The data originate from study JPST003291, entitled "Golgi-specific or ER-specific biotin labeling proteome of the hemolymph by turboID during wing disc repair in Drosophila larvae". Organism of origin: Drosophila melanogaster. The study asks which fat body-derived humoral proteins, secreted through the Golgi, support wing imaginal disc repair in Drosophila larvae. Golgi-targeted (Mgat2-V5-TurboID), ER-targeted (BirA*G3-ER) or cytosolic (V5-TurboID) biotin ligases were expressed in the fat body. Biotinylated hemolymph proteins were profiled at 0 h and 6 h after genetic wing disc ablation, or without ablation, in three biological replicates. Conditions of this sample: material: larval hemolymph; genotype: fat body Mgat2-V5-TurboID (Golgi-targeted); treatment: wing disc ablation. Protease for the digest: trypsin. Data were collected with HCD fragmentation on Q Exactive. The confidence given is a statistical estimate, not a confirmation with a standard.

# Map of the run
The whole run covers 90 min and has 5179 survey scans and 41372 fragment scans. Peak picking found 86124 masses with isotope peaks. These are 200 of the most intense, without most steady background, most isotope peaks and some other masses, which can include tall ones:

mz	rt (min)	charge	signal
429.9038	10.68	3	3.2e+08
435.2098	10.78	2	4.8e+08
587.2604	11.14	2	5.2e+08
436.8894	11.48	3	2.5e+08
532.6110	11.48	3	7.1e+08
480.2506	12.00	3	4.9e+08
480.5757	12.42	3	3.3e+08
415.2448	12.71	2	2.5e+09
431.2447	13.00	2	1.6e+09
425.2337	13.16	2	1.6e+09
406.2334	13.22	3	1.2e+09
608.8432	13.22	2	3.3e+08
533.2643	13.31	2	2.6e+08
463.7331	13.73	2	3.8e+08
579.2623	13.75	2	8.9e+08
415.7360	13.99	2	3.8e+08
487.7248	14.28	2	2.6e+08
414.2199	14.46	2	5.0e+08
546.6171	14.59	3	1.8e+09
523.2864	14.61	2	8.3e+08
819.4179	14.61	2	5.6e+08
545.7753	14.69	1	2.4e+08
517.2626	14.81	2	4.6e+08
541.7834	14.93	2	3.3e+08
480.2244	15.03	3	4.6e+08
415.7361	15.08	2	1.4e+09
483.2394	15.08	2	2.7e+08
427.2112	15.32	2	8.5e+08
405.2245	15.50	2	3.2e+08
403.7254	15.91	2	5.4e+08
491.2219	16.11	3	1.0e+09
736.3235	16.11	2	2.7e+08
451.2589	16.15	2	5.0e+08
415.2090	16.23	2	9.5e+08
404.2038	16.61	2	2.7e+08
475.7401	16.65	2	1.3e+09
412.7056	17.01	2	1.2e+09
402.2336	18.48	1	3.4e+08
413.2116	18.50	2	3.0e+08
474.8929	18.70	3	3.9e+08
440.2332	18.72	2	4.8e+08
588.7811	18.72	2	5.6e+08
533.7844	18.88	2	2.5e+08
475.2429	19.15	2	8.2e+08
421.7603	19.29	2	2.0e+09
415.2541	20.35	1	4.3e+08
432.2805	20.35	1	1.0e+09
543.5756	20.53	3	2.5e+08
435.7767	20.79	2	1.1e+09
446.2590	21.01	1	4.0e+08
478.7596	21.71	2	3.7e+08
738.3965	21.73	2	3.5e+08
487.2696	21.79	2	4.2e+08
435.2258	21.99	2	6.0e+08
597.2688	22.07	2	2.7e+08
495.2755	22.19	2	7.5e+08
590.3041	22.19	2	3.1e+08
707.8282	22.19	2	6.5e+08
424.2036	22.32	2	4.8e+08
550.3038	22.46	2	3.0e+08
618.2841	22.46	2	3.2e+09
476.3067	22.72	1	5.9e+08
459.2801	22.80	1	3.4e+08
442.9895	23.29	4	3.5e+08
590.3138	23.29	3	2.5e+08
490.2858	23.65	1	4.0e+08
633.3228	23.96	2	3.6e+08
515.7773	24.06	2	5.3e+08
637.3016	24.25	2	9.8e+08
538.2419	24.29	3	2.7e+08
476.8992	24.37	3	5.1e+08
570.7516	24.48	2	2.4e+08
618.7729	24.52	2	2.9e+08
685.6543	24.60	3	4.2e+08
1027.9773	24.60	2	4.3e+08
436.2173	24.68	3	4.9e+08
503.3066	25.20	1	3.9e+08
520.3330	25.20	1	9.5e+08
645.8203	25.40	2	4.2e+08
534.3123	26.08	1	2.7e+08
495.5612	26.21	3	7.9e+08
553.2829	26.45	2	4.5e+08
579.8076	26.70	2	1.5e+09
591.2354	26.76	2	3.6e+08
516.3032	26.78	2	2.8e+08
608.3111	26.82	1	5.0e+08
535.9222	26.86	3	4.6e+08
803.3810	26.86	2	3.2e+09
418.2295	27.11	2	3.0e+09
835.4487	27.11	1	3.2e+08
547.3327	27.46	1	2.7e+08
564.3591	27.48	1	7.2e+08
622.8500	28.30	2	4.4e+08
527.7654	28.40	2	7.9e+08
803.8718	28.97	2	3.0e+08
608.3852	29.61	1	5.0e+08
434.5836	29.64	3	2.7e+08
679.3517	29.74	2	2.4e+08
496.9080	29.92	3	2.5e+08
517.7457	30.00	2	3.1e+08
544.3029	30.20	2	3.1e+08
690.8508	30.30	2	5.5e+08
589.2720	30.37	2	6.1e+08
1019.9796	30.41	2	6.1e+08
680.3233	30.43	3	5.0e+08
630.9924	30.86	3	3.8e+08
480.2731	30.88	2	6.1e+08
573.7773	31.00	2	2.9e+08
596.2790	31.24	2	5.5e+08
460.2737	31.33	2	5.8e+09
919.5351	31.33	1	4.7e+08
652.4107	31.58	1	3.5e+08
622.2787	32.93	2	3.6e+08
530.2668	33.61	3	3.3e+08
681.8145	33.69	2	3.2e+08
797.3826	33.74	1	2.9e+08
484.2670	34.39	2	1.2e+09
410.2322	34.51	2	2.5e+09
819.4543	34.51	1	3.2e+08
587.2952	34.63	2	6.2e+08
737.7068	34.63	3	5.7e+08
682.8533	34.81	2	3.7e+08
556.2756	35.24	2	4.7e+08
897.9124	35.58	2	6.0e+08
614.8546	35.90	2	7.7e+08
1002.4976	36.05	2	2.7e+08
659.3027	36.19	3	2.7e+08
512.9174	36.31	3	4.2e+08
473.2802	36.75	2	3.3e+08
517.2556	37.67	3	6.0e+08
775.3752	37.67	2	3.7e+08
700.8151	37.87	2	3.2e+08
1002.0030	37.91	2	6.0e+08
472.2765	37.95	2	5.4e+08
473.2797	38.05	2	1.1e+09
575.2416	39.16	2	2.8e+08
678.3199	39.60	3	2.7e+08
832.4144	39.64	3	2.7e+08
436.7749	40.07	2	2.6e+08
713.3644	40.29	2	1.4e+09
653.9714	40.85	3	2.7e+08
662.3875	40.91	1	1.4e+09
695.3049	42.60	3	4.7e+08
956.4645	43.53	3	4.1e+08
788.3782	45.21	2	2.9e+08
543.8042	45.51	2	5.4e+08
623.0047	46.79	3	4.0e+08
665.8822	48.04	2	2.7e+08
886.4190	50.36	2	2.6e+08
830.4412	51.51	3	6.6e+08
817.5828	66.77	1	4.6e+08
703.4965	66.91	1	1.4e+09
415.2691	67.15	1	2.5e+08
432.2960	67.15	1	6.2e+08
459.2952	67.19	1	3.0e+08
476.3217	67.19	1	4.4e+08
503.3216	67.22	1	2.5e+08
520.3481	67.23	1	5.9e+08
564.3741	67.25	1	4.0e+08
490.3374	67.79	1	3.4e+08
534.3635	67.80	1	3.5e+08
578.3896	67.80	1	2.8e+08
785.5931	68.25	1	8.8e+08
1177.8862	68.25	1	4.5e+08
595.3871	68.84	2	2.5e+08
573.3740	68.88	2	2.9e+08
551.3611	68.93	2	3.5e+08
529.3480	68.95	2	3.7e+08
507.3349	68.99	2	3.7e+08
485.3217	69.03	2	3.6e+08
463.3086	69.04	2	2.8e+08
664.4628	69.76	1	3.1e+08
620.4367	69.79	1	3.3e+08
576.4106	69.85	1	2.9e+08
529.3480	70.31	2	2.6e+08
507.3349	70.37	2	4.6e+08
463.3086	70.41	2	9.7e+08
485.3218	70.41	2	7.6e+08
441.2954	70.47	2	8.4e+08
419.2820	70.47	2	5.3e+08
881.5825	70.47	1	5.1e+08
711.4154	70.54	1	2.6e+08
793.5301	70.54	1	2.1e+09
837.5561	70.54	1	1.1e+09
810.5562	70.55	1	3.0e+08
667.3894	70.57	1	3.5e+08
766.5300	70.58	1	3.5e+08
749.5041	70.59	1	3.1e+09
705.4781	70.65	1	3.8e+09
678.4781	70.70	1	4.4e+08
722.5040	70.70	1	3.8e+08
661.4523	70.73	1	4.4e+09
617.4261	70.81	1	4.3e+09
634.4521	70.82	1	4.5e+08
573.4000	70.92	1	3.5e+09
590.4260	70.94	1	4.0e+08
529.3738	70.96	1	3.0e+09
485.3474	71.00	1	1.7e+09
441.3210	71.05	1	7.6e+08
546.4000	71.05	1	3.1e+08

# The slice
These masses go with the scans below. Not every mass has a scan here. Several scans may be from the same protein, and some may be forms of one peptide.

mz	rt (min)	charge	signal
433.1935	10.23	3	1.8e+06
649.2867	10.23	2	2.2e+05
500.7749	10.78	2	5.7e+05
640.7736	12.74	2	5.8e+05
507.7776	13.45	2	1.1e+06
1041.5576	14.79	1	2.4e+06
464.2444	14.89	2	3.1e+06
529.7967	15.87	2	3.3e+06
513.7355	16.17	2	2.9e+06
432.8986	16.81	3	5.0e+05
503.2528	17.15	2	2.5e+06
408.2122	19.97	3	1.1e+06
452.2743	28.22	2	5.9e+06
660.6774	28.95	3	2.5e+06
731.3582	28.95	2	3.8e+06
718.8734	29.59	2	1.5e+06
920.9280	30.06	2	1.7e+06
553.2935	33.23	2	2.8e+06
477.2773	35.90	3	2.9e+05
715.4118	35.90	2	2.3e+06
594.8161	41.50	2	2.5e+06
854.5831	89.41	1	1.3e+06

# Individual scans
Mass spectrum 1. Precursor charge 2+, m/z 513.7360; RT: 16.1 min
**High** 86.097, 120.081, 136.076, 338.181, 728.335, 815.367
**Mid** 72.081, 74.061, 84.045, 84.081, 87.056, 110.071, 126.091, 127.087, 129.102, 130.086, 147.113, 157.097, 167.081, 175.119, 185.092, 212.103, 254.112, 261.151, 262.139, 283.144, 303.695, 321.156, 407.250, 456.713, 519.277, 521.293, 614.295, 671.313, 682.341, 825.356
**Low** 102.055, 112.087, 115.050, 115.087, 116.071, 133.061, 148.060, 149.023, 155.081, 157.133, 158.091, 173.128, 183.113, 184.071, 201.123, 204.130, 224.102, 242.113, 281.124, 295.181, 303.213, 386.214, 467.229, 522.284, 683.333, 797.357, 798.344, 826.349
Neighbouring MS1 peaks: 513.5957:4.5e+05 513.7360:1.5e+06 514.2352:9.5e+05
Proposed peptide: GGPSGGFEYR
Est. probability: 99%
Source protein: Tiggrin (Tig, Q9VMD9)
Interpreted peaks: 84.045 -> E-18 immonium | 87.056 -> a2 | 102.055 -> E immonium | 112.087 -> R-17 immonium | 115.050 -> b2 | 120.081 -> F immonium | 127.087 -> internal GP-28 | 136.076 -> Y immonium | 155.081 -> internal GP | 157.097 -> internal PS-28 | 158.091 -> y1-17 | 167.081 -> internal PS-18 | 175.119 -> y1 | 185.092 -> internal PS | 212.103 -> b3 | 224.102 -> internal GPS-18 | 242.113 -> internal GPS | 281.124 -> b4-18 | 321.156 -> y2-17 | 338.181 -> y2 | 456.713 -> y8(2+) | 467.229 -> y3 | 614.295 -> y4 | 671.313 -> y5 | 728.335 -> y6 | 797.357 -> y7-18 | 798.344 -> y7-17 | 815.367 -> y7

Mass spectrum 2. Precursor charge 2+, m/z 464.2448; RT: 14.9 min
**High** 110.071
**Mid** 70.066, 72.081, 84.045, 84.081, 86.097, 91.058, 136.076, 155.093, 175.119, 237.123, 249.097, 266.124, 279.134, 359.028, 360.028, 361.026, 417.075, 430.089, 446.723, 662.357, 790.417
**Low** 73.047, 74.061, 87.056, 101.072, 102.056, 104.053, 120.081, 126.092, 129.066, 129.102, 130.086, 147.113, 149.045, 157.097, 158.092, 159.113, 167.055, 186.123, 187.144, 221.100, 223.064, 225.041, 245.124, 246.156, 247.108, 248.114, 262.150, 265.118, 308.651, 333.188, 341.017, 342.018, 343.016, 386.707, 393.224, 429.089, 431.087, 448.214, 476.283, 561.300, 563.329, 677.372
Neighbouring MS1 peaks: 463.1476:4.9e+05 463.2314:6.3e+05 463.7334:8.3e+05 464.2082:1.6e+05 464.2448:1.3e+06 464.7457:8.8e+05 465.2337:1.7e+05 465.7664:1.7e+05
Proposed peptide: HQWTLSR
Est. probability: 99%
Source protein: Tiggrin (Tig, Q9VMD9)
Interpreted peaks: 74.061 -> T immonium | 84.045 -> Q-17 immonium | 86.097 -> L/I immonium | 101.072 -> Q immonium | 110.071 -> H immonium | 158.092 -> y1-17 | 175.119 -> y1 | 245.124 -> y2-17 | 248.114 -> b2-18 | 249.097 -> b2-17 | 262.150 -> y2 | 266.124 -> b2 | 386.707 -> y6-18(2+) | 476.283 -> y4 | 662.357 -> y5 | 790.417 -> y6

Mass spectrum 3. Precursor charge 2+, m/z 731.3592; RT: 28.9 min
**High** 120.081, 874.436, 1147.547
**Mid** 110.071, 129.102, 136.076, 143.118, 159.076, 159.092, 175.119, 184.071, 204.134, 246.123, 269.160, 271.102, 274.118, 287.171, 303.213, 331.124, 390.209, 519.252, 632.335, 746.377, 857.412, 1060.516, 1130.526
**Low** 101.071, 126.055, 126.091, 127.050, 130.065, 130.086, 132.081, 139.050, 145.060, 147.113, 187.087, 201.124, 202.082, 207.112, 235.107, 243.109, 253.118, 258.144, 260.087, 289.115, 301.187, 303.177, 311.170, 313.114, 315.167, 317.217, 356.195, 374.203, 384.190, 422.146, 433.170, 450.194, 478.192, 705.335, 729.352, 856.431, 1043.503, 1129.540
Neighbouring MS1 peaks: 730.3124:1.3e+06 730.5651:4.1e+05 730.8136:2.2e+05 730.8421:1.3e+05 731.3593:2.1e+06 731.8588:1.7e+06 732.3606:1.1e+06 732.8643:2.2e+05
Proposed peptide: GSGISWQNIESQR
Est. probability: 99%
Source protein: Tiggrin (Tig, Q9VMD9)
Interpreted peaks: 101.071 -> Q immonium | 127.050 -> b2-18 | 145.060 -> b2 | 159.092 -> W immonium | 175.119 -> y1 | 184.071 -> b3-18 | 201.124 -> internal IS | 202.082 -> b3 | 243.109 -> internal QN | 246.123 -> internal SW-28 | 258.144 -> internal SGI | 274.118 -> internal SW | 287.171 -> a4 | 303.177 -> y2 | 315.167 -> b4 | 356.195 -> internal QNI | 384.190 -> b5-18 | 390.209 -> y3 | 519.252 -> y4 | 632.335 -> y5 | 729.352 -> y6-17 | 746.377 -> y6 | 856.431 -> y7-18 | 857.412 -> y7-17 | 874.436 -> y7 | 1060.516 -> y8 | 1129.540 -> y9-18 | 1130.526 -> y9-17 | 1147.547 -> y9

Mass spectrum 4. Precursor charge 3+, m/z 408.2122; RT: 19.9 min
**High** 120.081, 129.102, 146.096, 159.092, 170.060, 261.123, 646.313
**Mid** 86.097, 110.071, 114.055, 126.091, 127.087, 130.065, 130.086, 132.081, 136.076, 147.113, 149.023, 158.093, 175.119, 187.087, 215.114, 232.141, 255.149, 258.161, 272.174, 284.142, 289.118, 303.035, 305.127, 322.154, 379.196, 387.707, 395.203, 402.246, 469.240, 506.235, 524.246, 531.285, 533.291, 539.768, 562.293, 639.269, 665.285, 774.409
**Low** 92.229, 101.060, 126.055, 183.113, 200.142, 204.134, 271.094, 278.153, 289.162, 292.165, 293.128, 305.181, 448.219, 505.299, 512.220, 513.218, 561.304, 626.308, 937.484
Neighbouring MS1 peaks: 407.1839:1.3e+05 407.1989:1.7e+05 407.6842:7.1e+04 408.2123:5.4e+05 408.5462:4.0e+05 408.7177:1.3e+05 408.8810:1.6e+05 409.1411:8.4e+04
Proposed peptide: VWYKDELNR
Est. probability: 98%
Source protein: Tiggrin (Tig, Q9VMD9)
Interpreted peaks: 86.097 -> L/I immonium | 136.076 -> Y immonium | 158.093 -> y1-17 | 159.092 -> W immonium | 175.119 -> y1 | 258.161 -> a2 | 289.162 -> y2 | 379.196 -> y6-17(2+) | 387.707 -> y6(2+) | 402.246 -> y3 | 469.240 -> y7(2+) | 531.285 -> y4 | 646.313 -> y5 | 774.409 -> y6

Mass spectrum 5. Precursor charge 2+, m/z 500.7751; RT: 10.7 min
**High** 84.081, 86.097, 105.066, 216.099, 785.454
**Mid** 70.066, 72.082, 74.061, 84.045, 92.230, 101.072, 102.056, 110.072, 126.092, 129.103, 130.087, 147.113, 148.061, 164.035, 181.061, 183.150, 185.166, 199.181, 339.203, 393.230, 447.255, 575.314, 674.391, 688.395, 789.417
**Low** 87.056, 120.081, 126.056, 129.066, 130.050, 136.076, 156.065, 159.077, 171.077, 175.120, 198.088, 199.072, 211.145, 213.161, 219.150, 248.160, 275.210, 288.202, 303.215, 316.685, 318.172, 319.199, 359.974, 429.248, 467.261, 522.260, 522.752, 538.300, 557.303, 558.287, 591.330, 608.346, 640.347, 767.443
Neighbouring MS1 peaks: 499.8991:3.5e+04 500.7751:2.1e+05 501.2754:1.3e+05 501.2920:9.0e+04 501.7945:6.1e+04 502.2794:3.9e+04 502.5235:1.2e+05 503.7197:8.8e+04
Proposed peptide: SQPLQQATK
Est. probability: 99%
Source protein: Tiggrin (Tig, Q9VMD9)
Interpreted peaks: 70.066 -> P immonium | 74.061 -> T immonium | 84.045 -> Q-17 immonium | 84.081 -> K-17 immonium | 86.097 -> L/I immonium | 101.072 -> Q immonium | 129.103 -> y1-18 | 130.087 -> y1-17 | 147.113 -> y1 | 198.088 -> b2-18 | 199.072 -> b2-17 | 216.099 -> b2 | 248.160 -> y2 | 319.199 -> y3 | 339.203 -> internal QPL | 393.230 -> y7(2+) | 429.248 -> y4-18 | 447.255 -> y4 | 467.261 -> internal QPLQ | 538.300 -> internal PLQQA | 557.303 -> y5-18 | 558.287 -> y5-17 | 575.314 -> y5 | 688.395 -> y6 | 767.443 -> y7-18 | 785.454 -> y7

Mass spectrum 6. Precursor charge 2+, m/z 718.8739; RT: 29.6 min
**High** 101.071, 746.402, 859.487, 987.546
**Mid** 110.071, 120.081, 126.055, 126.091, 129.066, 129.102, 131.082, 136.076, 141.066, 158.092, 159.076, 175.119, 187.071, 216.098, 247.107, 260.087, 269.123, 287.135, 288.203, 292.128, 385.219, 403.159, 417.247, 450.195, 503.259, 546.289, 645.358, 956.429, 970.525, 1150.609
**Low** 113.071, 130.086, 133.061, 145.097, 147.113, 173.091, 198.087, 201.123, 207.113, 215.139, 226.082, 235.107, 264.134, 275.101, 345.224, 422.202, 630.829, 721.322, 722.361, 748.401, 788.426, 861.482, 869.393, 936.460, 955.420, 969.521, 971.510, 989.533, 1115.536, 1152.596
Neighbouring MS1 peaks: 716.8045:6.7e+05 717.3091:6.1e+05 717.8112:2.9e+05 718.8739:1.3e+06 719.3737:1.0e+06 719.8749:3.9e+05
Proposed peptide: ASQYQITVEELR
Est. probability: 99%
Source protein: Tiggrin (Tig, Q9VMD9)
Interpreted peaks: 101.071 -> Q immonium | 131.082 -> a2 | 136.076 -> Y immonium | 141.066 -> b2-18 | 158.092 -> y1-17 | 159.076 -> b2 | 175.119 -> y1 | 198.087 -> internal SQ-18 | 201.123 -> internal TV | 215.139 -> internal IT | 216.098 -> internal SQ | 264.134 -> internal QY-28 | 269.123 -> b3-18 | 287.135 -> b3 | 288.203 -> y2 | 292.128 -> internal QY | 417.247 -> y3 | 422.202 -> a4 | 450.195 -> b4 | 546.289 -> y4 | 630.829 -> y10-18(2+) | 645.358 -> y5 | 746.402 -> y6 | 859.487 -> y7 | 970.525 -> y8-17 | 987.546 -> y8 | 1150.609 -> y9

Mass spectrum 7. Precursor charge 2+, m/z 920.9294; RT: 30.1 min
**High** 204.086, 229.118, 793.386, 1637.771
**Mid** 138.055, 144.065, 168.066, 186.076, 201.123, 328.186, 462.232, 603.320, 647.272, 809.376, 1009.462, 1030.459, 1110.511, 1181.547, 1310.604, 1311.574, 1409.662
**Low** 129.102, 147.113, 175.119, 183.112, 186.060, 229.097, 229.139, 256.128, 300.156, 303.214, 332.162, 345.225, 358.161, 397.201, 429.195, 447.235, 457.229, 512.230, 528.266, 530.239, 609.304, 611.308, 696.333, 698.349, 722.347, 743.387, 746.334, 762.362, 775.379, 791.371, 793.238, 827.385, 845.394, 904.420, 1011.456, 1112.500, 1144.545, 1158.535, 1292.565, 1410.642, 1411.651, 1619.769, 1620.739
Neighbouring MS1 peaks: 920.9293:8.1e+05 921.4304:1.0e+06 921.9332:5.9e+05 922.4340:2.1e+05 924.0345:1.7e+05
Proposed peptide: VEVEATSEPSFWEK with O-linked sugar of composition HexNAc1 (+203.079 Da); the site is not settled
Est. probability: 90%
Source protein: Tiggrin (Tig, Q9VMD9)
Interpreted peaks: 129.102 -> y1-18 | 138.055 -> HexNAc fragment oxonium | 144.065 -> HexNAc fragment oxonium | 147.113 -> y1 | 168.066 -> HexNAc-2H2O oxonium | 186.076 -> HexNAc-H2O oxonium | 201.123 -> a2 | 204.086 -> HexNAc oxonium | 229.118 -> b2 | 300.156 -> internal VEA | 328.186 -> b3 | 332.162 -> internal PSF | 358.161 -> internal EVE | 429.195 -> internal EVEA | 457.229 -> b4 | 462.232 -> y3 | 528.266 -> b5 | 609.304 -> y4 | 611.308 -> b6-18 | 696.333 -> y5 | 775.379 -> y6-18 | 793.386 -> y6 | 827.385 -> b8-18 | 845.394 -> b8 | 904.420 -> y7-18 | 1009.462 -> y8 | 1011.456 -> b10-18 | 1110.511 -> y9 | 1158.535 -> b11-18 | 1181.547 -> y10 | 1409.662 -> y12 | 1637.771 -> Y0

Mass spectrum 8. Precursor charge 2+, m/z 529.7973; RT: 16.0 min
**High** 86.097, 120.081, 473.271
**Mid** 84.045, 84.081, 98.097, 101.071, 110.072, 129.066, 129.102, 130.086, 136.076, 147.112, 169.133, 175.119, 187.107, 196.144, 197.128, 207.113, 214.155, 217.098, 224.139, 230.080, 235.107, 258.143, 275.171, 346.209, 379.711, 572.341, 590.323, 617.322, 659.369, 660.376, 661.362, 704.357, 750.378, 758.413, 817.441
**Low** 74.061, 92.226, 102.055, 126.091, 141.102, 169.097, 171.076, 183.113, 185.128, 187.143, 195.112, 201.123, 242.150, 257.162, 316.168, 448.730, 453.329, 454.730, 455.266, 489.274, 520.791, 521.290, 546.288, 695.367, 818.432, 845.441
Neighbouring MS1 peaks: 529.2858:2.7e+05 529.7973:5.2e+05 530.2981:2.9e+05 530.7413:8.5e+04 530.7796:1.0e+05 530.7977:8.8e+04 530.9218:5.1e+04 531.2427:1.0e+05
Proposed peptide: QLLSAAEAQK
Est. probability: 99%
Source protein: Tiggrin (Tig, Q9VMD9)
Interpreted peaks: 84.045 -> E-18 immonium | 84.081 -> K-17 immonium | 86.097 -> L/I immonium | 101.071 -> a1 | 102.055 -> E immonium | 129.102 -> y1-18 | 130.086 -> y1-17 | 147.112 -> y1 | 214.155 -> a2 | 224.139 -> b2-18 | 242.150 -> b2 | 257.162 -> y2-18 | 258.143 -> y2-17 | 275.171 -> y2 | 346.209 -> y3 | 520.791 -> precursor-18(2+) | 521.290 -> precursor-18(2+) 13C | 546.288 -> y5 | 617.322 -> y6 | 695.367 -> b7-18 | 704.357 -> y7 | 817.441 -> y8

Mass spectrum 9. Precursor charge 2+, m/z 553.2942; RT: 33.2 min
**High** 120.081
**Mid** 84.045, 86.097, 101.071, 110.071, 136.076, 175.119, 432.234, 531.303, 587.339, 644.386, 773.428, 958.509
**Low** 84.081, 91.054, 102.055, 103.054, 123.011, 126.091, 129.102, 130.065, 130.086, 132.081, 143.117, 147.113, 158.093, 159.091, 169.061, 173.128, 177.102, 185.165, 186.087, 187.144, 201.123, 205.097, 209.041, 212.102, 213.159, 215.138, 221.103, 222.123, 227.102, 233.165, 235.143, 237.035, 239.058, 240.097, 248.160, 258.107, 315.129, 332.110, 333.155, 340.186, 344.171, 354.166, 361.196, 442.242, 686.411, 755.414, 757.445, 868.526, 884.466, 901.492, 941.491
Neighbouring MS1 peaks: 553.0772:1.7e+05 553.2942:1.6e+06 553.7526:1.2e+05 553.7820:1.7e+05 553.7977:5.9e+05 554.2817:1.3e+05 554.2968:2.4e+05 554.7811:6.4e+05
Proposed peptide: FGQELVAWR
Est. probability: 99%
Source protein: Tiggrin (Tig, Q9VMD9)
Interpreted peaks: 84.045 -> E-18 immonium | 86.097 -> L/I immonium | 101.071 -> Q immonium | 102.055 -> E immonium | 120.081 -> F immonium | 158.093 -> y1-17 | 159.091 -> W immonium | 175.119 -> y1 | 177.102 -> a2 | 185.165 -> internal LV-28 | 186.087 -> internal GQ | 205.097 -> b2 | 213.159 -> internal LV | 240.097 -> internal QE-18 | 258.107 -> internal QE | 315.129 -> internal GQE | 333.155 -> b3 | 344.171 -> y2-17 | 361.196 -> y2 | 432.234 -> y3 | 442.242 -> y7-18(2+) | 531.303 -> y4 | 644.386 -> y5 | 755.414 -> y6-18 | 773.428 -> y6 | 884.466 -> y7-17 | 901.492 -> y7 | 958.509 -> y8

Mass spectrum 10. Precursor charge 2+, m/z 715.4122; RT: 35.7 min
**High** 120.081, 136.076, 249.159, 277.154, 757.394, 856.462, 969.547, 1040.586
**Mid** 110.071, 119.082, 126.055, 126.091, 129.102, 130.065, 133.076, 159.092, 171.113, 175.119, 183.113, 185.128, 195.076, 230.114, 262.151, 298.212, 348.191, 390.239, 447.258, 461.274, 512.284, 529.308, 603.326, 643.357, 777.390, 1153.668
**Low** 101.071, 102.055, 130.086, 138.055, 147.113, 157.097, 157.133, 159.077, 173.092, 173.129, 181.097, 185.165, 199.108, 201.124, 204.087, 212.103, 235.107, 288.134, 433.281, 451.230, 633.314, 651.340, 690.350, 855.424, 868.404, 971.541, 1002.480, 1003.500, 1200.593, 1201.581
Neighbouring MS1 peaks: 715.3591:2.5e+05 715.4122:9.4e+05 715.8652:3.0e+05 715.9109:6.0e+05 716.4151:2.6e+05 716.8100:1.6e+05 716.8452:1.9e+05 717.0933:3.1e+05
Proposed peptide: IYLAIVNNPGISR
Est. probability: 99%
Source protein: Tiggrin (Tig, Q9VMD9)
Interpreted peaks: 136.076 -> Y immonium | 157.133 -> internal LA-28 | 171.113 -> internal GI | 173.129 -> internal IS-28 | 175.119 -> y1 | 183.113 -> internal IS-18 | 185.128 -> internal LA | 201.124 -> internal IS | 212.103 -> internal NP | 249.159 -> a2 | 262.151 -> y2 | 277.154 -> b2 | 298.212 -> internal LAI | 348.191 -> internal YLA | 390.239 -> b3 | 433.281 -> a4 | 461.274 -> b4 | 512.284 -> y5-17 | 529.308 -> y5 | 643.357 -> y6 | 757.394 -> y7 | 856.462 -> y8 | 969.547 -> y9 | 1040.586 -> y10 | 1153.668 -> y11

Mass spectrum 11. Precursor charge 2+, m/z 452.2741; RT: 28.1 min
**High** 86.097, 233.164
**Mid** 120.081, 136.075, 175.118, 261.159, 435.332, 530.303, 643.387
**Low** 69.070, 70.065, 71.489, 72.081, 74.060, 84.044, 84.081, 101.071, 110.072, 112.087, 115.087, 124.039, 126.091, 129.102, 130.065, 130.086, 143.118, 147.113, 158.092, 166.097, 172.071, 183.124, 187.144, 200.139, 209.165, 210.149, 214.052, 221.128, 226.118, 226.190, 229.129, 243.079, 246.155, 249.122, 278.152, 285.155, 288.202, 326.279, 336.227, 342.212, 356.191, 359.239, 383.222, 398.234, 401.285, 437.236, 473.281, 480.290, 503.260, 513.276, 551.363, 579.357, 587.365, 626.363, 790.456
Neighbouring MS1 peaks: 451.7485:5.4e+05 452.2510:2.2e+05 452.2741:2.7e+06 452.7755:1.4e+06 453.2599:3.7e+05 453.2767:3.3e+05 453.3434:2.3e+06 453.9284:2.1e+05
Proposed peptide: IFIGNLAR
Est. probability: 99%
Source protein: Tiggrin (Tig, Q9VMD9)
Interpreted peaks: 86.097 -> L/I immonium | 112.087 -> R-17 immonium | 120.081 -> F immonium | 158.092 -> y1-17 | 172.071 -> internal GN | 175.118 -> y1 | 229.129 -> y2-17 | 233.164 -> a2 | 246.155 -> y2 | 261.159 -> b2 | 285.155 -> internal IGN | 342.212 -> y3-17 | 356.191 -> internal GNLA | 359.239 -> y3 | 473.281 -> y4 | 513.276 -> y5-17 | 530.303 -> y5 | 626.363 -> y6-17 | 643.387 -> y6 | 790.456 -> y7

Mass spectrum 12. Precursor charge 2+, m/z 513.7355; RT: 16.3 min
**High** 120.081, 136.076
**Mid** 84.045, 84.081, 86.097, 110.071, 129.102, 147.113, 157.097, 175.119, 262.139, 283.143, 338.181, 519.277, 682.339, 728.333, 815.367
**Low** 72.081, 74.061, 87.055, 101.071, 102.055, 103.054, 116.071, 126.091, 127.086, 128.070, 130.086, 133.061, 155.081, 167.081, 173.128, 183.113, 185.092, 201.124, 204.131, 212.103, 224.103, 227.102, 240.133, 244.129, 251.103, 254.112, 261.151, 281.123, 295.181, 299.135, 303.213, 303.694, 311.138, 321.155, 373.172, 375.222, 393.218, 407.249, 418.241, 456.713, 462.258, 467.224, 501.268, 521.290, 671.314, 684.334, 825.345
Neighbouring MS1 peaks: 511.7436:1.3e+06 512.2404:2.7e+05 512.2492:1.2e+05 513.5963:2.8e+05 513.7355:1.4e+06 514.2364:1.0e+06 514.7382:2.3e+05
The same precursor as scan 1 and at about the same time. Recurring here: that scan's b3, y1, y2, y3, y5, y6, y7 and y8(2+).
Proposed peptide: GGPSGGFEYR
Est. probability: 99%
Source protein: Tiggrin (Tig, Q9VMD9)
Interpreted peaks: 84.045 -> E-18 immonium | 87.055 -> a2 | 102.055 -> E immonium | 120.081 -> F immonium | 127.086 -> internal GP-28 | 136.076 -> Y immonium | 155.081 -> internal GP | 157.097 -> internal PS-28 | 167.081 -> internal PS-18 | 175.119 -> y1 | 185.092 -> internal PS | 212.103 -> b3 | 281.123 -> b4-18 | 299.135 -> b4 | 321.155 -> y2-17 | 338.181 -> y2 | 456.713 -> y8(2+) | 467.224 -> y3 | 671.314 -> y5 | 728.333 -> y6 | 815.367 -> y7

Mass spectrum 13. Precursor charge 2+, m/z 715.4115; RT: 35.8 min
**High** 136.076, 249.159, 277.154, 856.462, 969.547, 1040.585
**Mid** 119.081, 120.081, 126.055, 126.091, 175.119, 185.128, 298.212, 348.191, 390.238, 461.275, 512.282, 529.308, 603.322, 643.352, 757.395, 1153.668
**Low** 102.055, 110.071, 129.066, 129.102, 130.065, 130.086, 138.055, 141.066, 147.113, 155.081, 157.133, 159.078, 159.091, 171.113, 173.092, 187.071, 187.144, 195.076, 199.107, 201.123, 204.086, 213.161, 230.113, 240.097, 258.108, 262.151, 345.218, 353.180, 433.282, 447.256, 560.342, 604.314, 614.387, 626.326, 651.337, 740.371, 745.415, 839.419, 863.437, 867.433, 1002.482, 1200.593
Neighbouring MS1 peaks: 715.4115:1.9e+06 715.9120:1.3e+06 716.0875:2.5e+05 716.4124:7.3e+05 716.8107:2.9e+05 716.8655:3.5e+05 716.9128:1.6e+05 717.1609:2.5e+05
Same precursor as scan 10 and at about the same time. Shared peaks include that scan's y2, y5, y6, y7, y8, y9, y10 and y11.
Proposed peptide: IYLAIVNNPGISR
Est. probability: 99%
Source protein: Tiggrin (Tig, Q9VMD9)
Interpreted peaks: 136.076 -> Y immonium | 155.081 -> internal PG | 157.133 -> internal LA-28 | 171.113 -> internal GI | 175.119 -> y1 | 185.128 -> internal LA | 201.123 -> internal IS | 213.161 -> internal IV | 249.159 -> a2 | 262.151 -> y2 | 277.154 -> b2 | 298.212 -> internal LAI | 348.191 -> internal YLA | 390.238 -> b3 | 433.282 -> a4 | 461.275 -> b4 | 512.282 -> y5-17 | 529.308 -> y5 | 626.326 -> y6-17 | 643.352 -> y6 | 740.371 -> y7-17 | 757.395 -> y7 | 856.462 -> y8 | 969.547 -> y9 | 1040.585 -> y10 | 1153.668 -> y11

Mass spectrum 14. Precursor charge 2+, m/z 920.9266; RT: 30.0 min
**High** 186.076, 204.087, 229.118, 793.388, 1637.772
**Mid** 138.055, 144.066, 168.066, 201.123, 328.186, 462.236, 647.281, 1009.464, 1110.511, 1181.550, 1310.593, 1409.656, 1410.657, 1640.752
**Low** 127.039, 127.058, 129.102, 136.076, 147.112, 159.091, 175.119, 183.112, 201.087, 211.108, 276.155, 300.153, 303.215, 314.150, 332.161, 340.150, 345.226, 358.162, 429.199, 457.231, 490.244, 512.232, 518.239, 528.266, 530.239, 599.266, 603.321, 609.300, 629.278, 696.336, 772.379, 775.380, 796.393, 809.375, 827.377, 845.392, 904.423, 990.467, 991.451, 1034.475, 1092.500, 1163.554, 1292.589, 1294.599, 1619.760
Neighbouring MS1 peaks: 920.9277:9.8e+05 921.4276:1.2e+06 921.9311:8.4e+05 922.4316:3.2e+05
Proposed peptide: VEVEATSEPSFWEK + O-linked sugar of composition HexNAc1 (+203.079 Da) (site open)
Est. probability: 90%
Source protein: Tiggrin (Tig, Q9VMD9)
Interpreted peaks: 129.102 -> y1-18 | 138.055 -> HexNAc fragment oxonium | 144.066 -> HexNAc fragment oxonium | 147.112 -> y1 | 159.091 -> W immonium | 168.066 -> HexNAc-2H2O oxonium | 186.076 -> HexNAc-H2O oxonium | 201.087 -> internal EA | 201.123 -> a2 | 204.087 -> HexNAc oxonium | 211.108 -> b2-18 | 229.118 -> b2 | 276.155 -> y2 | 300.153 -> internal VEA | 314.150 -> internal PSF-18 | 328.186 -> b3 | 332.161 -> internal PSF | 340.150 -> internal EVE-18 | 358.162 -> internal EVE | 429.199 -> internal EVEA | 457.231 -> b4 | 462.236 -> y3 | 518.239 -> internal PSFW | 528.266 -> b5 | 609.300 -> y4 | 647.281 -> y11-17(2+) | 696.336 -> y5 | 775.380 -> y6-18 | 793.388 -> y6 | 827.377 -> b8-18 | 845.392 -> b8 | 904.423 -> y7-18 | 991.451 -> y8-18 | 1009.464 -> y8 | 1092.500 -> y9-18 | 1110.511 -> y9 | 1181.550 -> y10 | 1292.589 -> y11-18 | 1310.593 -> y11 | 1409.656 -> y12 | 1410.657 -> y12 13C | 1637.772 -> Y0

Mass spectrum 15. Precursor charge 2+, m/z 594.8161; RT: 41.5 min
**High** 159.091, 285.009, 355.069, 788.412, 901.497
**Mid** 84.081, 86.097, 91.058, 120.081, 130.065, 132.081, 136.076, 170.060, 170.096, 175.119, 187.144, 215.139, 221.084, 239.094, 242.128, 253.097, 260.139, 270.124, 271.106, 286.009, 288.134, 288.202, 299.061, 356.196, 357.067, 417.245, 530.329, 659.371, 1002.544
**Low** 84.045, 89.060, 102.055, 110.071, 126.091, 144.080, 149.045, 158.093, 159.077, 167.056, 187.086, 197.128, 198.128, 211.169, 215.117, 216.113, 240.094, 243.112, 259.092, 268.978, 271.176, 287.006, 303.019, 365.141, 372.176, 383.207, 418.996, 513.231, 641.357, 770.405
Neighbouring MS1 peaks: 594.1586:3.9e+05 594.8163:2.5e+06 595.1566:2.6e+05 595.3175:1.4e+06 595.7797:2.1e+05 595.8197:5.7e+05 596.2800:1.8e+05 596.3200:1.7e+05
Proposed peptide: WTIEELELR
Est. probability: 99%
Source protein: Tiggrin (Tig, Q9VMD9)
Interpreted peaks: 84.045 -> E-18 immonium | 86.097 -> L/I immonium | 102.055 -> E immonium | 158.093 -> y1-17 | 159.091 -> W immonium | 175.119 -> y1 | 187.144 -> internal TI-28 | 197.128 -> internal TI-18 | 215.139 -> internal TI | 259.092 -> internal EE | 260.139 -> a2 | 270.124 -> b2-18 | 271.176 -> y2-17 | 288.134 -> b2 | 288.202 -> y2 | 372.176 -> internal IEE | 383.207 -> b3-18 | 417.245 -> y3 | 530.329 -> y4 | 641.357 -> y5-18 | 659.371 -> y5 | 770.405 -> y6-18 | 788.412 -> y6 | 901.497 -> y7 | 1002.544 -> y8

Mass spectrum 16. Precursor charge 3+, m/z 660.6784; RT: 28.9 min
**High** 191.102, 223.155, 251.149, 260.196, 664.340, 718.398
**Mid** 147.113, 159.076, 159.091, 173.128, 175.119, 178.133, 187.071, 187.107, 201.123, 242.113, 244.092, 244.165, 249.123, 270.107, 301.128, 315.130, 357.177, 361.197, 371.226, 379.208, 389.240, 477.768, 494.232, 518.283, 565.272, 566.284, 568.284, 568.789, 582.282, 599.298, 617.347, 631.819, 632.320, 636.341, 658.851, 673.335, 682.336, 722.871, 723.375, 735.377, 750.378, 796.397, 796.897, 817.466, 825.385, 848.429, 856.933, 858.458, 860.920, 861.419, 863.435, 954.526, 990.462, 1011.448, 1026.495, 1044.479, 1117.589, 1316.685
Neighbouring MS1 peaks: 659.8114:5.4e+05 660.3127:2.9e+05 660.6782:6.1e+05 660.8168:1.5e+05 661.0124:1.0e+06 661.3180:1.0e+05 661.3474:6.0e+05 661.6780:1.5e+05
Proposed peptide: HLQDAVAQYHVTVEELK
Est. probability: 99%
Source protein: Tiggrin (Tig, Q9VMD9)
Interpreted peaks: 147.113 -> y1 | 159.076 -> internal DA-28 | 173.128 -> internal VT-28 | 187.071 -> internal DA | 201.123 -> internal VT | 223.155 -> a2 | 244.092 -> internal QD | 251.149 -> b2 | 260.196 -> y2 | 301.128 -> internal YH | 315.130 -> internal QDA | 357.177 -> internal LQD | 361.197 -> b3-18 | 371.226 -> y3-18 | 379.208 -> b3 | 389.240 -> y3 | 477.768 -> y8(2+) | 494.232 -> b4 | 518.283 -> y4 | 565.272 -> b5 | 582.282 -> b10(2+) | 617.347 -> y5 | 631.819 -> b11(2+) | 632.320 -> b11(2+) 13C | 658.851 -> y11(2+) | 664.340 -> b6 | 673.335 -> b12-18(2+) | 682.336 -> b12(2+) | 718.398 -> y6 | 722.871 -> b13-18(2+) | 723.375 -> b13-18(2+) 13C | 735.377 -> b7 | 796.397 -> b14(2+) | 796.897 -> b14(2+) 13C | 817.466 -> y7 | 856.933 -> y15-17(2+) | 860.920 -> b15(2+) | 861.419 -> b15(2+) 13C | 863.435 -> b8 | 954.526 -> y8 | 1026.495 -> b9 | 1117.589 -> y9 | 1316.685 -> y11

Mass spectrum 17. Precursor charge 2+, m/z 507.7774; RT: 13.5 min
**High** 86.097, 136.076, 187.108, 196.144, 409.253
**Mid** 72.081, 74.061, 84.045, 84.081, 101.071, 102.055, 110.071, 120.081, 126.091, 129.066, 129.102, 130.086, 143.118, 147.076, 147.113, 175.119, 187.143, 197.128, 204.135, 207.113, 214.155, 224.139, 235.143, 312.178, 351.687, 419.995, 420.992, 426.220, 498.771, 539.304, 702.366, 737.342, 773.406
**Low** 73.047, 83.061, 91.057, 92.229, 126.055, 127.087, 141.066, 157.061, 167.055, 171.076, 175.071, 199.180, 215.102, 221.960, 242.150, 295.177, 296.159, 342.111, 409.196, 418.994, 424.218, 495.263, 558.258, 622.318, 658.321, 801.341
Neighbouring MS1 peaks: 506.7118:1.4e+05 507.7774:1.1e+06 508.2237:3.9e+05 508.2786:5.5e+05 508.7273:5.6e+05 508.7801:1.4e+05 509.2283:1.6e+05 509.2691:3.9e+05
Proposed peptide: QLAYINHR
Est. probability: 99%
Source protein: Tiggrin (Tig, Q9VMD9)
Interpreted peaks: 84.045 -> Q-17 immonium | 86.097 -> L/I immonium | 101.071 -> a1 | 110.071 -> H immonium | 136.076 -> Y immonium | 175.119 -> y1 | 214.155 -> a2 | 224.139 -> b2-18 | 242.150 -> b2 | 295.177 -> b3-18 | 296.159 -> b3-17 | 312.178 -> y2 | 351.687 -> y5(2+) | 409.196 -> y3-17 | 426.220 -> y3 | 498.771 -> precursor-18(2+) | 539.304 -> y4 | 702.366 -> y5 | 773.406 -> y6

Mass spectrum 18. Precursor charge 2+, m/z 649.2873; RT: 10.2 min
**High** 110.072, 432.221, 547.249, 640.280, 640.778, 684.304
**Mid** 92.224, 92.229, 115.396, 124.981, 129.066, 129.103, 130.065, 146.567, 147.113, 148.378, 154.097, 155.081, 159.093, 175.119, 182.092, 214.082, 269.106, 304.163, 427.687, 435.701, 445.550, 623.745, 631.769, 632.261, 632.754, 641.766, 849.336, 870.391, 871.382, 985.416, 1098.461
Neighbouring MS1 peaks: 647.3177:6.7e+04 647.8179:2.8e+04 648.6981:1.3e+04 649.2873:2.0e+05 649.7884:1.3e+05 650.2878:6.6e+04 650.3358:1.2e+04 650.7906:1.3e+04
Proposed peptide: QANNWHDQER
Est. probability: 99%
Source protein: Tiggrin (Tig, Q9VMD9)
Interpreted peaks: 110.072 -> H immonium | 159.093 -> W immonium | 175.119 -> y1 | 182.092 -> b2-18 | 304.163 -> y2 | 432.221 -> y3 | 435.701 -> y6(2+) | 547.249 -> y4 | 640.280 -> precursor-18(2+) | 640.778 -> precursor-17(2+) | 684.304 -> y5 | 849.336 -> b7-17 | 870.391 -> y6 | 1098.461 -> y8

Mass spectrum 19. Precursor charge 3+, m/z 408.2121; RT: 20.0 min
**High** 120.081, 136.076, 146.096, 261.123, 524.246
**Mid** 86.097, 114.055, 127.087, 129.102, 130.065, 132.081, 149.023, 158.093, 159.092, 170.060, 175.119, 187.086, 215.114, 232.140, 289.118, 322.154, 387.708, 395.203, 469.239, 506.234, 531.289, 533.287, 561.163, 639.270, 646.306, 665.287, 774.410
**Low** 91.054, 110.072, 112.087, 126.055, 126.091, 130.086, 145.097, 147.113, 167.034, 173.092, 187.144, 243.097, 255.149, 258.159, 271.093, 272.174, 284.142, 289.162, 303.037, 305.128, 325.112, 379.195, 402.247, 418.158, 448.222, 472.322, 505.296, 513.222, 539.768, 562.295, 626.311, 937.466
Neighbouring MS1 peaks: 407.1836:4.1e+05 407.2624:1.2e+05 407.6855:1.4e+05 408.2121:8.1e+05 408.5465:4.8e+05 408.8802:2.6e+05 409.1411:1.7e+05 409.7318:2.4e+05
Same precursor as scan 4 and at about the same time. Shared peaks include that scan's y1, y2, y3, y4, y6, y6(2+) and y7(2+).
Proposed peptide: VWYKDELNR
Est. probability: 98%
Source protein: Tiggrin (Tig, Q9VMD9)
Interpreted peaks: 86.097 -> L/I immonium | 112.087 -> R-17 immonium | 136.076 -> Y immonium | 158.093 -> y1-17 | 159.092 -> W immonium | 175.119 -> y1 | 258.159 -> a2 | 289.162 -> y2 | 379.195 -> y6-17(2+) | 387.708 -> y6(2+) | 402.247 -> y3 | 469.239 -> y7(2+) | 531.289 -> y4 | 774.410 -> y6 | 937.466 -> y7

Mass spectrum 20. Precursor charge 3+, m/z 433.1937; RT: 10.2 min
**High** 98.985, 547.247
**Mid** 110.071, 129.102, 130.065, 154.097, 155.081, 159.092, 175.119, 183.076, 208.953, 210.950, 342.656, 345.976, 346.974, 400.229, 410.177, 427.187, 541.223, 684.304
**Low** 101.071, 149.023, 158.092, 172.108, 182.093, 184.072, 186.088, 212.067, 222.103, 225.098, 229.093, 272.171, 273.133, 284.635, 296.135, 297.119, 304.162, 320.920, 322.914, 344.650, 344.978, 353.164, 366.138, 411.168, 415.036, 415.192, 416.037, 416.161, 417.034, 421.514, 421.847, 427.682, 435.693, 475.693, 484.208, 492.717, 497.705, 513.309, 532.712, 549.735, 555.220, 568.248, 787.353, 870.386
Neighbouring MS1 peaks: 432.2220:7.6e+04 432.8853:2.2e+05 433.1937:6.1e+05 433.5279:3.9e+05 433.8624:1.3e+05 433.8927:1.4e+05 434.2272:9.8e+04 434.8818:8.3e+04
Same neutral mass as scan 18, in a different charge state and at about the same time. The peaks in common include scan 18's y1, y2, y4, y5, y6 and y6(2+).
Proposed peptide: QANNWHDQER
Est. probability: 99%
Source protein: Tiggrin (Tig, Q9VMD9)
Interpreted peaks: 101.071 -> a1 | 110.071 -> H immonium | 158.092 -> y1-17 | 159.092 -> W immonium | 172.108 -> a2 | 175.119 -> y1 | 182.093 -> b2-18 | 183.076 -> b2-17 | 186.088 -> internal AN | 229.093 -> internal NN | 296.135 -> b3-18 | 297.119 -> b3-17 | 304.162 -> y2 | 342.656 -> y5(2+) | 410.177 -> b4-18 | 415.192 -> y3-17 | 427.187 -> precursor-18(3+) | 435.693 -> y6(2+) | 484.208 -> y7-17(2+) | 492.717 -> y7(2+) | 497.705 -> b8(2+) | 541.223 -> y8-17(2+) | 547.247 -> y4 | 549.735 -> y8(2+) | 684.304 -> y5 | 870.386 -> y6

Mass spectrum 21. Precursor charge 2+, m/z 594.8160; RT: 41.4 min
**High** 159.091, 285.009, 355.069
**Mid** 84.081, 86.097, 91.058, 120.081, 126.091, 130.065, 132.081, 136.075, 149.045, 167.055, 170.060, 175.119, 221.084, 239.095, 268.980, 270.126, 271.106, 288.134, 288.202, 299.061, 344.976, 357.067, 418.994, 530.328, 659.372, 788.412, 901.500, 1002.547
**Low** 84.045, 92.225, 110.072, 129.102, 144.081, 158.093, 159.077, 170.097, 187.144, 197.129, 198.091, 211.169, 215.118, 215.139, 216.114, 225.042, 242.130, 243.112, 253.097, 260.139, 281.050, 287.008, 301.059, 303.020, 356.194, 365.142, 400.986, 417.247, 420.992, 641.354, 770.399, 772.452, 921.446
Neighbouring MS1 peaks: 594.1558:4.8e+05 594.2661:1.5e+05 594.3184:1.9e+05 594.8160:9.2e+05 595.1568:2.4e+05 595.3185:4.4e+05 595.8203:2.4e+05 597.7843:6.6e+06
The same precursor as scan 15 and at about the same time. Shared peaks include scan 15's y1, y2, y3, y4, y5, y6, y7 and y8.
Proposed peptide: WTIEELELR
Est. probability: 99%
Source protein: Tiggrin (Tig, Q9VMD9)
Interpreted peaks: 84.045 -> E-18 immonium | 86.097 -> L/I immonium | 158.093 -> y1-17 | 159.091 -> W immonium | 175.119 -> y1 | 260.139 -> a2 | 270.126 -> b2-18 | 288.134 -> b2 | 288.202 -> y2 | 417.247 -> y3 | 530.328 -> y4 | 641.354 -> y5-18 | 659.372 -> y5 | 770.399 -> y6-18 | 788.412 -> y6 | 901.500 -> y7 | 1002.547 -> y8

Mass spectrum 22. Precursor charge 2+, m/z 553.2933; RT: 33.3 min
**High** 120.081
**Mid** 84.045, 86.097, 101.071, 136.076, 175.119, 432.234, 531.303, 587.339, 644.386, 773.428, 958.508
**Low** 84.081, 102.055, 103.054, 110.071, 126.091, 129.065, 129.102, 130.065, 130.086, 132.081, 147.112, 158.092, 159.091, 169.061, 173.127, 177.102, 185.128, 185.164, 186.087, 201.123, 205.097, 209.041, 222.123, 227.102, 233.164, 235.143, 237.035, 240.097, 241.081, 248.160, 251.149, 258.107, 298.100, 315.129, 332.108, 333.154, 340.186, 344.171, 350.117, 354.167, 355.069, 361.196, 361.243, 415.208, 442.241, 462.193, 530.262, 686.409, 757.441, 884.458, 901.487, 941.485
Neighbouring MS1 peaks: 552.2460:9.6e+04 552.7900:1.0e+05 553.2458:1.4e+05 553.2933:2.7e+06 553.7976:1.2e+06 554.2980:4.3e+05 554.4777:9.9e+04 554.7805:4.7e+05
Same precursor as scan 9 and at about the same time. Recurring here: scan 9's y1, y2, y3, y4, y5, y6, y7 and y8.
Proposed peptide: FGQELVAWR
Est. probability: 99%
Source protein: Tiggrin (Tig, Q9VMD9)
Interpreted peaks: 84.045 -> E-18 immonium | 86.097 -> L/I immonium | 101.071 -> Q immonium | 102.055 -> E immonium | 120.081 -> F immonium | 158.092 -> y1-17 | 159.091 -> W immonium | 175.119 -> y1 | 177.102 -> a2 | 186.087 -> internal GQ | 205.097 -> b2 | 240.097 -> internal QE-18 | 258.107 -> internal QE | 315.129 -> internal GQE | 333.154 -> b3 | 344.171 -> y2-17 | 361.196 -> y2 | 415.208 -> y3-17 | 432.234 -> y3 | 442.241 -> y7-18(2+) | 462.193 -> b4 | 531.303 -> y4 | 644.386 -> y5 | 773.428 -> y6 | 884.458 -> y7-17 | 901.487 -> y7 | 941.485 -> y8-17 | 958.508 -> y8

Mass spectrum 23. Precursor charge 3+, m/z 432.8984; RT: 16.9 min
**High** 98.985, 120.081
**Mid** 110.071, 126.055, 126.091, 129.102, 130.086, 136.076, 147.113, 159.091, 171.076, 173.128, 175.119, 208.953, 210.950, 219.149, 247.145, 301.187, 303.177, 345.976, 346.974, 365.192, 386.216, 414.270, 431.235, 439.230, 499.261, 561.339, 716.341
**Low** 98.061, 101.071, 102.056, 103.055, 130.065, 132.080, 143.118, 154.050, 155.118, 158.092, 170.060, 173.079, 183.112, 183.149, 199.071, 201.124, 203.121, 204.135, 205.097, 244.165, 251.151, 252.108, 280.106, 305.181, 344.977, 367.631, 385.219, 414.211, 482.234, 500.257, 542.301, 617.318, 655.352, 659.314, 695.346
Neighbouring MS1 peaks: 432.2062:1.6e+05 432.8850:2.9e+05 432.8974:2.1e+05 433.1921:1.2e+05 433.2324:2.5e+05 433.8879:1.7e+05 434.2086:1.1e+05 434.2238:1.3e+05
Proposed peptide: LNHLTTWQQR
Est. probability: 80%
Other possibilities: other (prob. 20%)
Source protein: Tiggrin (Tig, Q9VMD9), if the peptide is right
Interpreted peaks: 101.071 -> Q immonium | 110.071 -> H immonium | 158.092 -> y1-17 | 159.091 -> W immonium | 175.119 -> y1 | 303.177 -> y2 | 365.192 -> b3 | 414.211 -> y3-17 | 431.235 -> y3 | 617.318 -> y4

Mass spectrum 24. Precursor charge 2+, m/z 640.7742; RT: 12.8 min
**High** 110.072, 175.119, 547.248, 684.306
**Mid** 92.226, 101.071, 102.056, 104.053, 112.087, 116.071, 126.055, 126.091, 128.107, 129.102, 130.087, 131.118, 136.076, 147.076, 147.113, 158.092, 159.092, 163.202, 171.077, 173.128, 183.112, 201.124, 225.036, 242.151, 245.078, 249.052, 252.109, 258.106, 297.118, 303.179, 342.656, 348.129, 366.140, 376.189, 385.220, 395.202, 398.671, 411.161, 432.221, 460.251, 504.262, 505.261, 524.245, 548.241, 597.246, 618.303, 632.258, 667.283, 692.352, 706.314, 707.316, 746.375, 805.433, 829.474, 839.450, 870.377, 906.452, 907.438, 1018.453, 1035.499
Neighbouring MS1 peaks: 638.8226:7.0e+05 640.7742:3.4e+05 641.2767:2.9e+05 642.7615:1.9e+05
Relative to scan 20, the neutral mass is about 17.03 Da lighter. The peaks in common include that scan's y1, y4, y5, y5(2+) and y6.
Proposed peptide: [-17.0265]-QANNWHDQER
Est. probability: 98%
Source protein: Tiggrin (Tig, Q9VMD9)
Interpreted peaks: 101.071 -> Q immonium | 102.056 -> E immonium | 110.072 -> H immonium | 112.087 -> R-17 immonium | 158.092 -> y1-17 | 159.092 -> W immonium | 175.119 -> y1 | 297.118 -> b3 | 342.656 -> y5(2+) | 411.161 -> b4 | 432.221 -> y3 | 547.248 -> y4 | 597.246 -> b5 | 632.258 -> precursor-17(2+) | 667.283 -> y5-17 | 684.306 -> y5 | 870.377 -> y6

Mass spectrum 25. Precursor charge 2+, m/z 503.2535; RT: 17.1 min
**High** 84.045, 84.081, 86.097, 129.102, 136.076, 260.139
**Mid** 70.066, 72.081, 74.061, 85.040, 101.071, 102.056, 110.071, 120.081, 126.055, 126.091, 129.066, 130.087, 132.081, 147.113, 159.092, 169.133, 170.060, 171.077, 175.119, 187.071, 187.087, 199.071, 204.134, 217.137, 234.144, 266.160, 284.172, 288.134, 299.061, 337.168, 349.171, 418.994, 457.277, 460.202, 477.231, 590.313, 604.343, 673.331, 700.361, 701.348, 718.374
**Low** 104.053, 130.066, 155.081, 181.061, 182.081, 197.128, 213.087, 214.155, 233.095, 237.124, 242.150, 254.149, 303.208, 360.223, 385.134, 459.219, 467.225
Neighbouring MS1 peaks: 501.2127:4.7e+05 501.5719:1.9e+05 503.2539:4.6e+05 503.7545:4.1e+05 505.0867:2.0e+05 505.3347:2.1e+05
Proposed peptide: TWQIQDSK
Est. probability: 99%
Source protein: Tiggrin (Tig, Q9VMD9)
Interpreted peaks: 74.061 -> a1 | 84.045 -> Q-17 immonium | 84.081 -> K-17 immonium | 86.097 -> L/I immonium | 101.071 -> Q immonium | 129.102 -> y1-18 | 130.087 -> y1-17 | 147.113 -> y1 | 159.092 -> W immonium | 234.144 -> y2 | 260.139 -> a2 | 288.134 -> b2 | 349.171 -> y3 | 459.219 -> y4-18 | 460.202 -> y4-17 | 477.231 -> y4 | 590.313 -> y5 | 700.361 -> y6-18 | 701.348 -> y6-17 | 718.374 -> y6

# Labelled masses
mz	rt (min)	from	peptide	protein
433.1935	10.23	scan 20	QANNWHDQER	Tig
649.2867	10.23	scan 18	QANNWHDQER	Tig
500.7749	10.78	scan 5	SQPLQQATK	Tig
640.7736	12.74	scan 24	[-17.0265]-QANNWHDQER	Tig
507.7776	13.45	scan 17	QLAYINHR	Tig
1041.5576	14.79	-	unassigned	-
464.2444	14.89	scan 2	HQWTLSR	Tig
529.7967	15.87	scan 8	QLLSAAEAQK	Tig
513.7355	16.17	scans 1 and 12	GGPSGGFEYR	Tig
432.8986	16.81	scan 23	LNHLTTWQQR (uncertain)	Tig, if the peptide is right
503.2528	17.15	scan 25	TWQIQDSK	Tig
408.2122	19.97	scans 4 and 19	VWYKDELNR	Tig
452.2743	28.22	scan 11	IFIGNLAR	Tig
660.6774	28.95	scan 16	HLQDAVAQYHVTVEELK	Tig
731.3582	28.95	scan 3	GSGISWQNIESQR	Tig
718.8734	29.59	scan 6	ASQYQITVEELR	Tig
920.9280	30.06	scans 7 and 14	VEVEATSEPSFWEK with O-linked sugar of composition HexNAc1 (+203.079 Da) (unlocalised)	Tig
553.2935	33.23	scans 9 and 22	FGQELVAWR	Tig
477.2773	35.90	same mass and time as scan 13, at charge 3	IYLAIVNNPGISR	Tig
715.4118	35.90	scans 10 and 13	IYLAIVNNPGISR	Tig
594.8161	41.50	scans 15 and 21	WTIEELELR	Tig
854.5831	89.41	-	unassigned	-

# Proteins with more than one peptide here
- Scans 1, 2, 3, 4, 5, 6, 7, 8, 9, 10, 11, 12, 13, 14, 15, 16, 17, 18, 19, 20, 21, 22, 24 and 25: 16 peptides of Tiggrin (Tig, Q9VMD9). These scans cover residues 1617-1625, 1632-1657, 1667-1692, 1707-1718, 1740-1749, 1797-1804, 1843-1850, 1901-1918, 1923-1929, 1937-1945, 2037-2046 and 2160-2182 of its 2188 residues. Scan 23 may belong here too.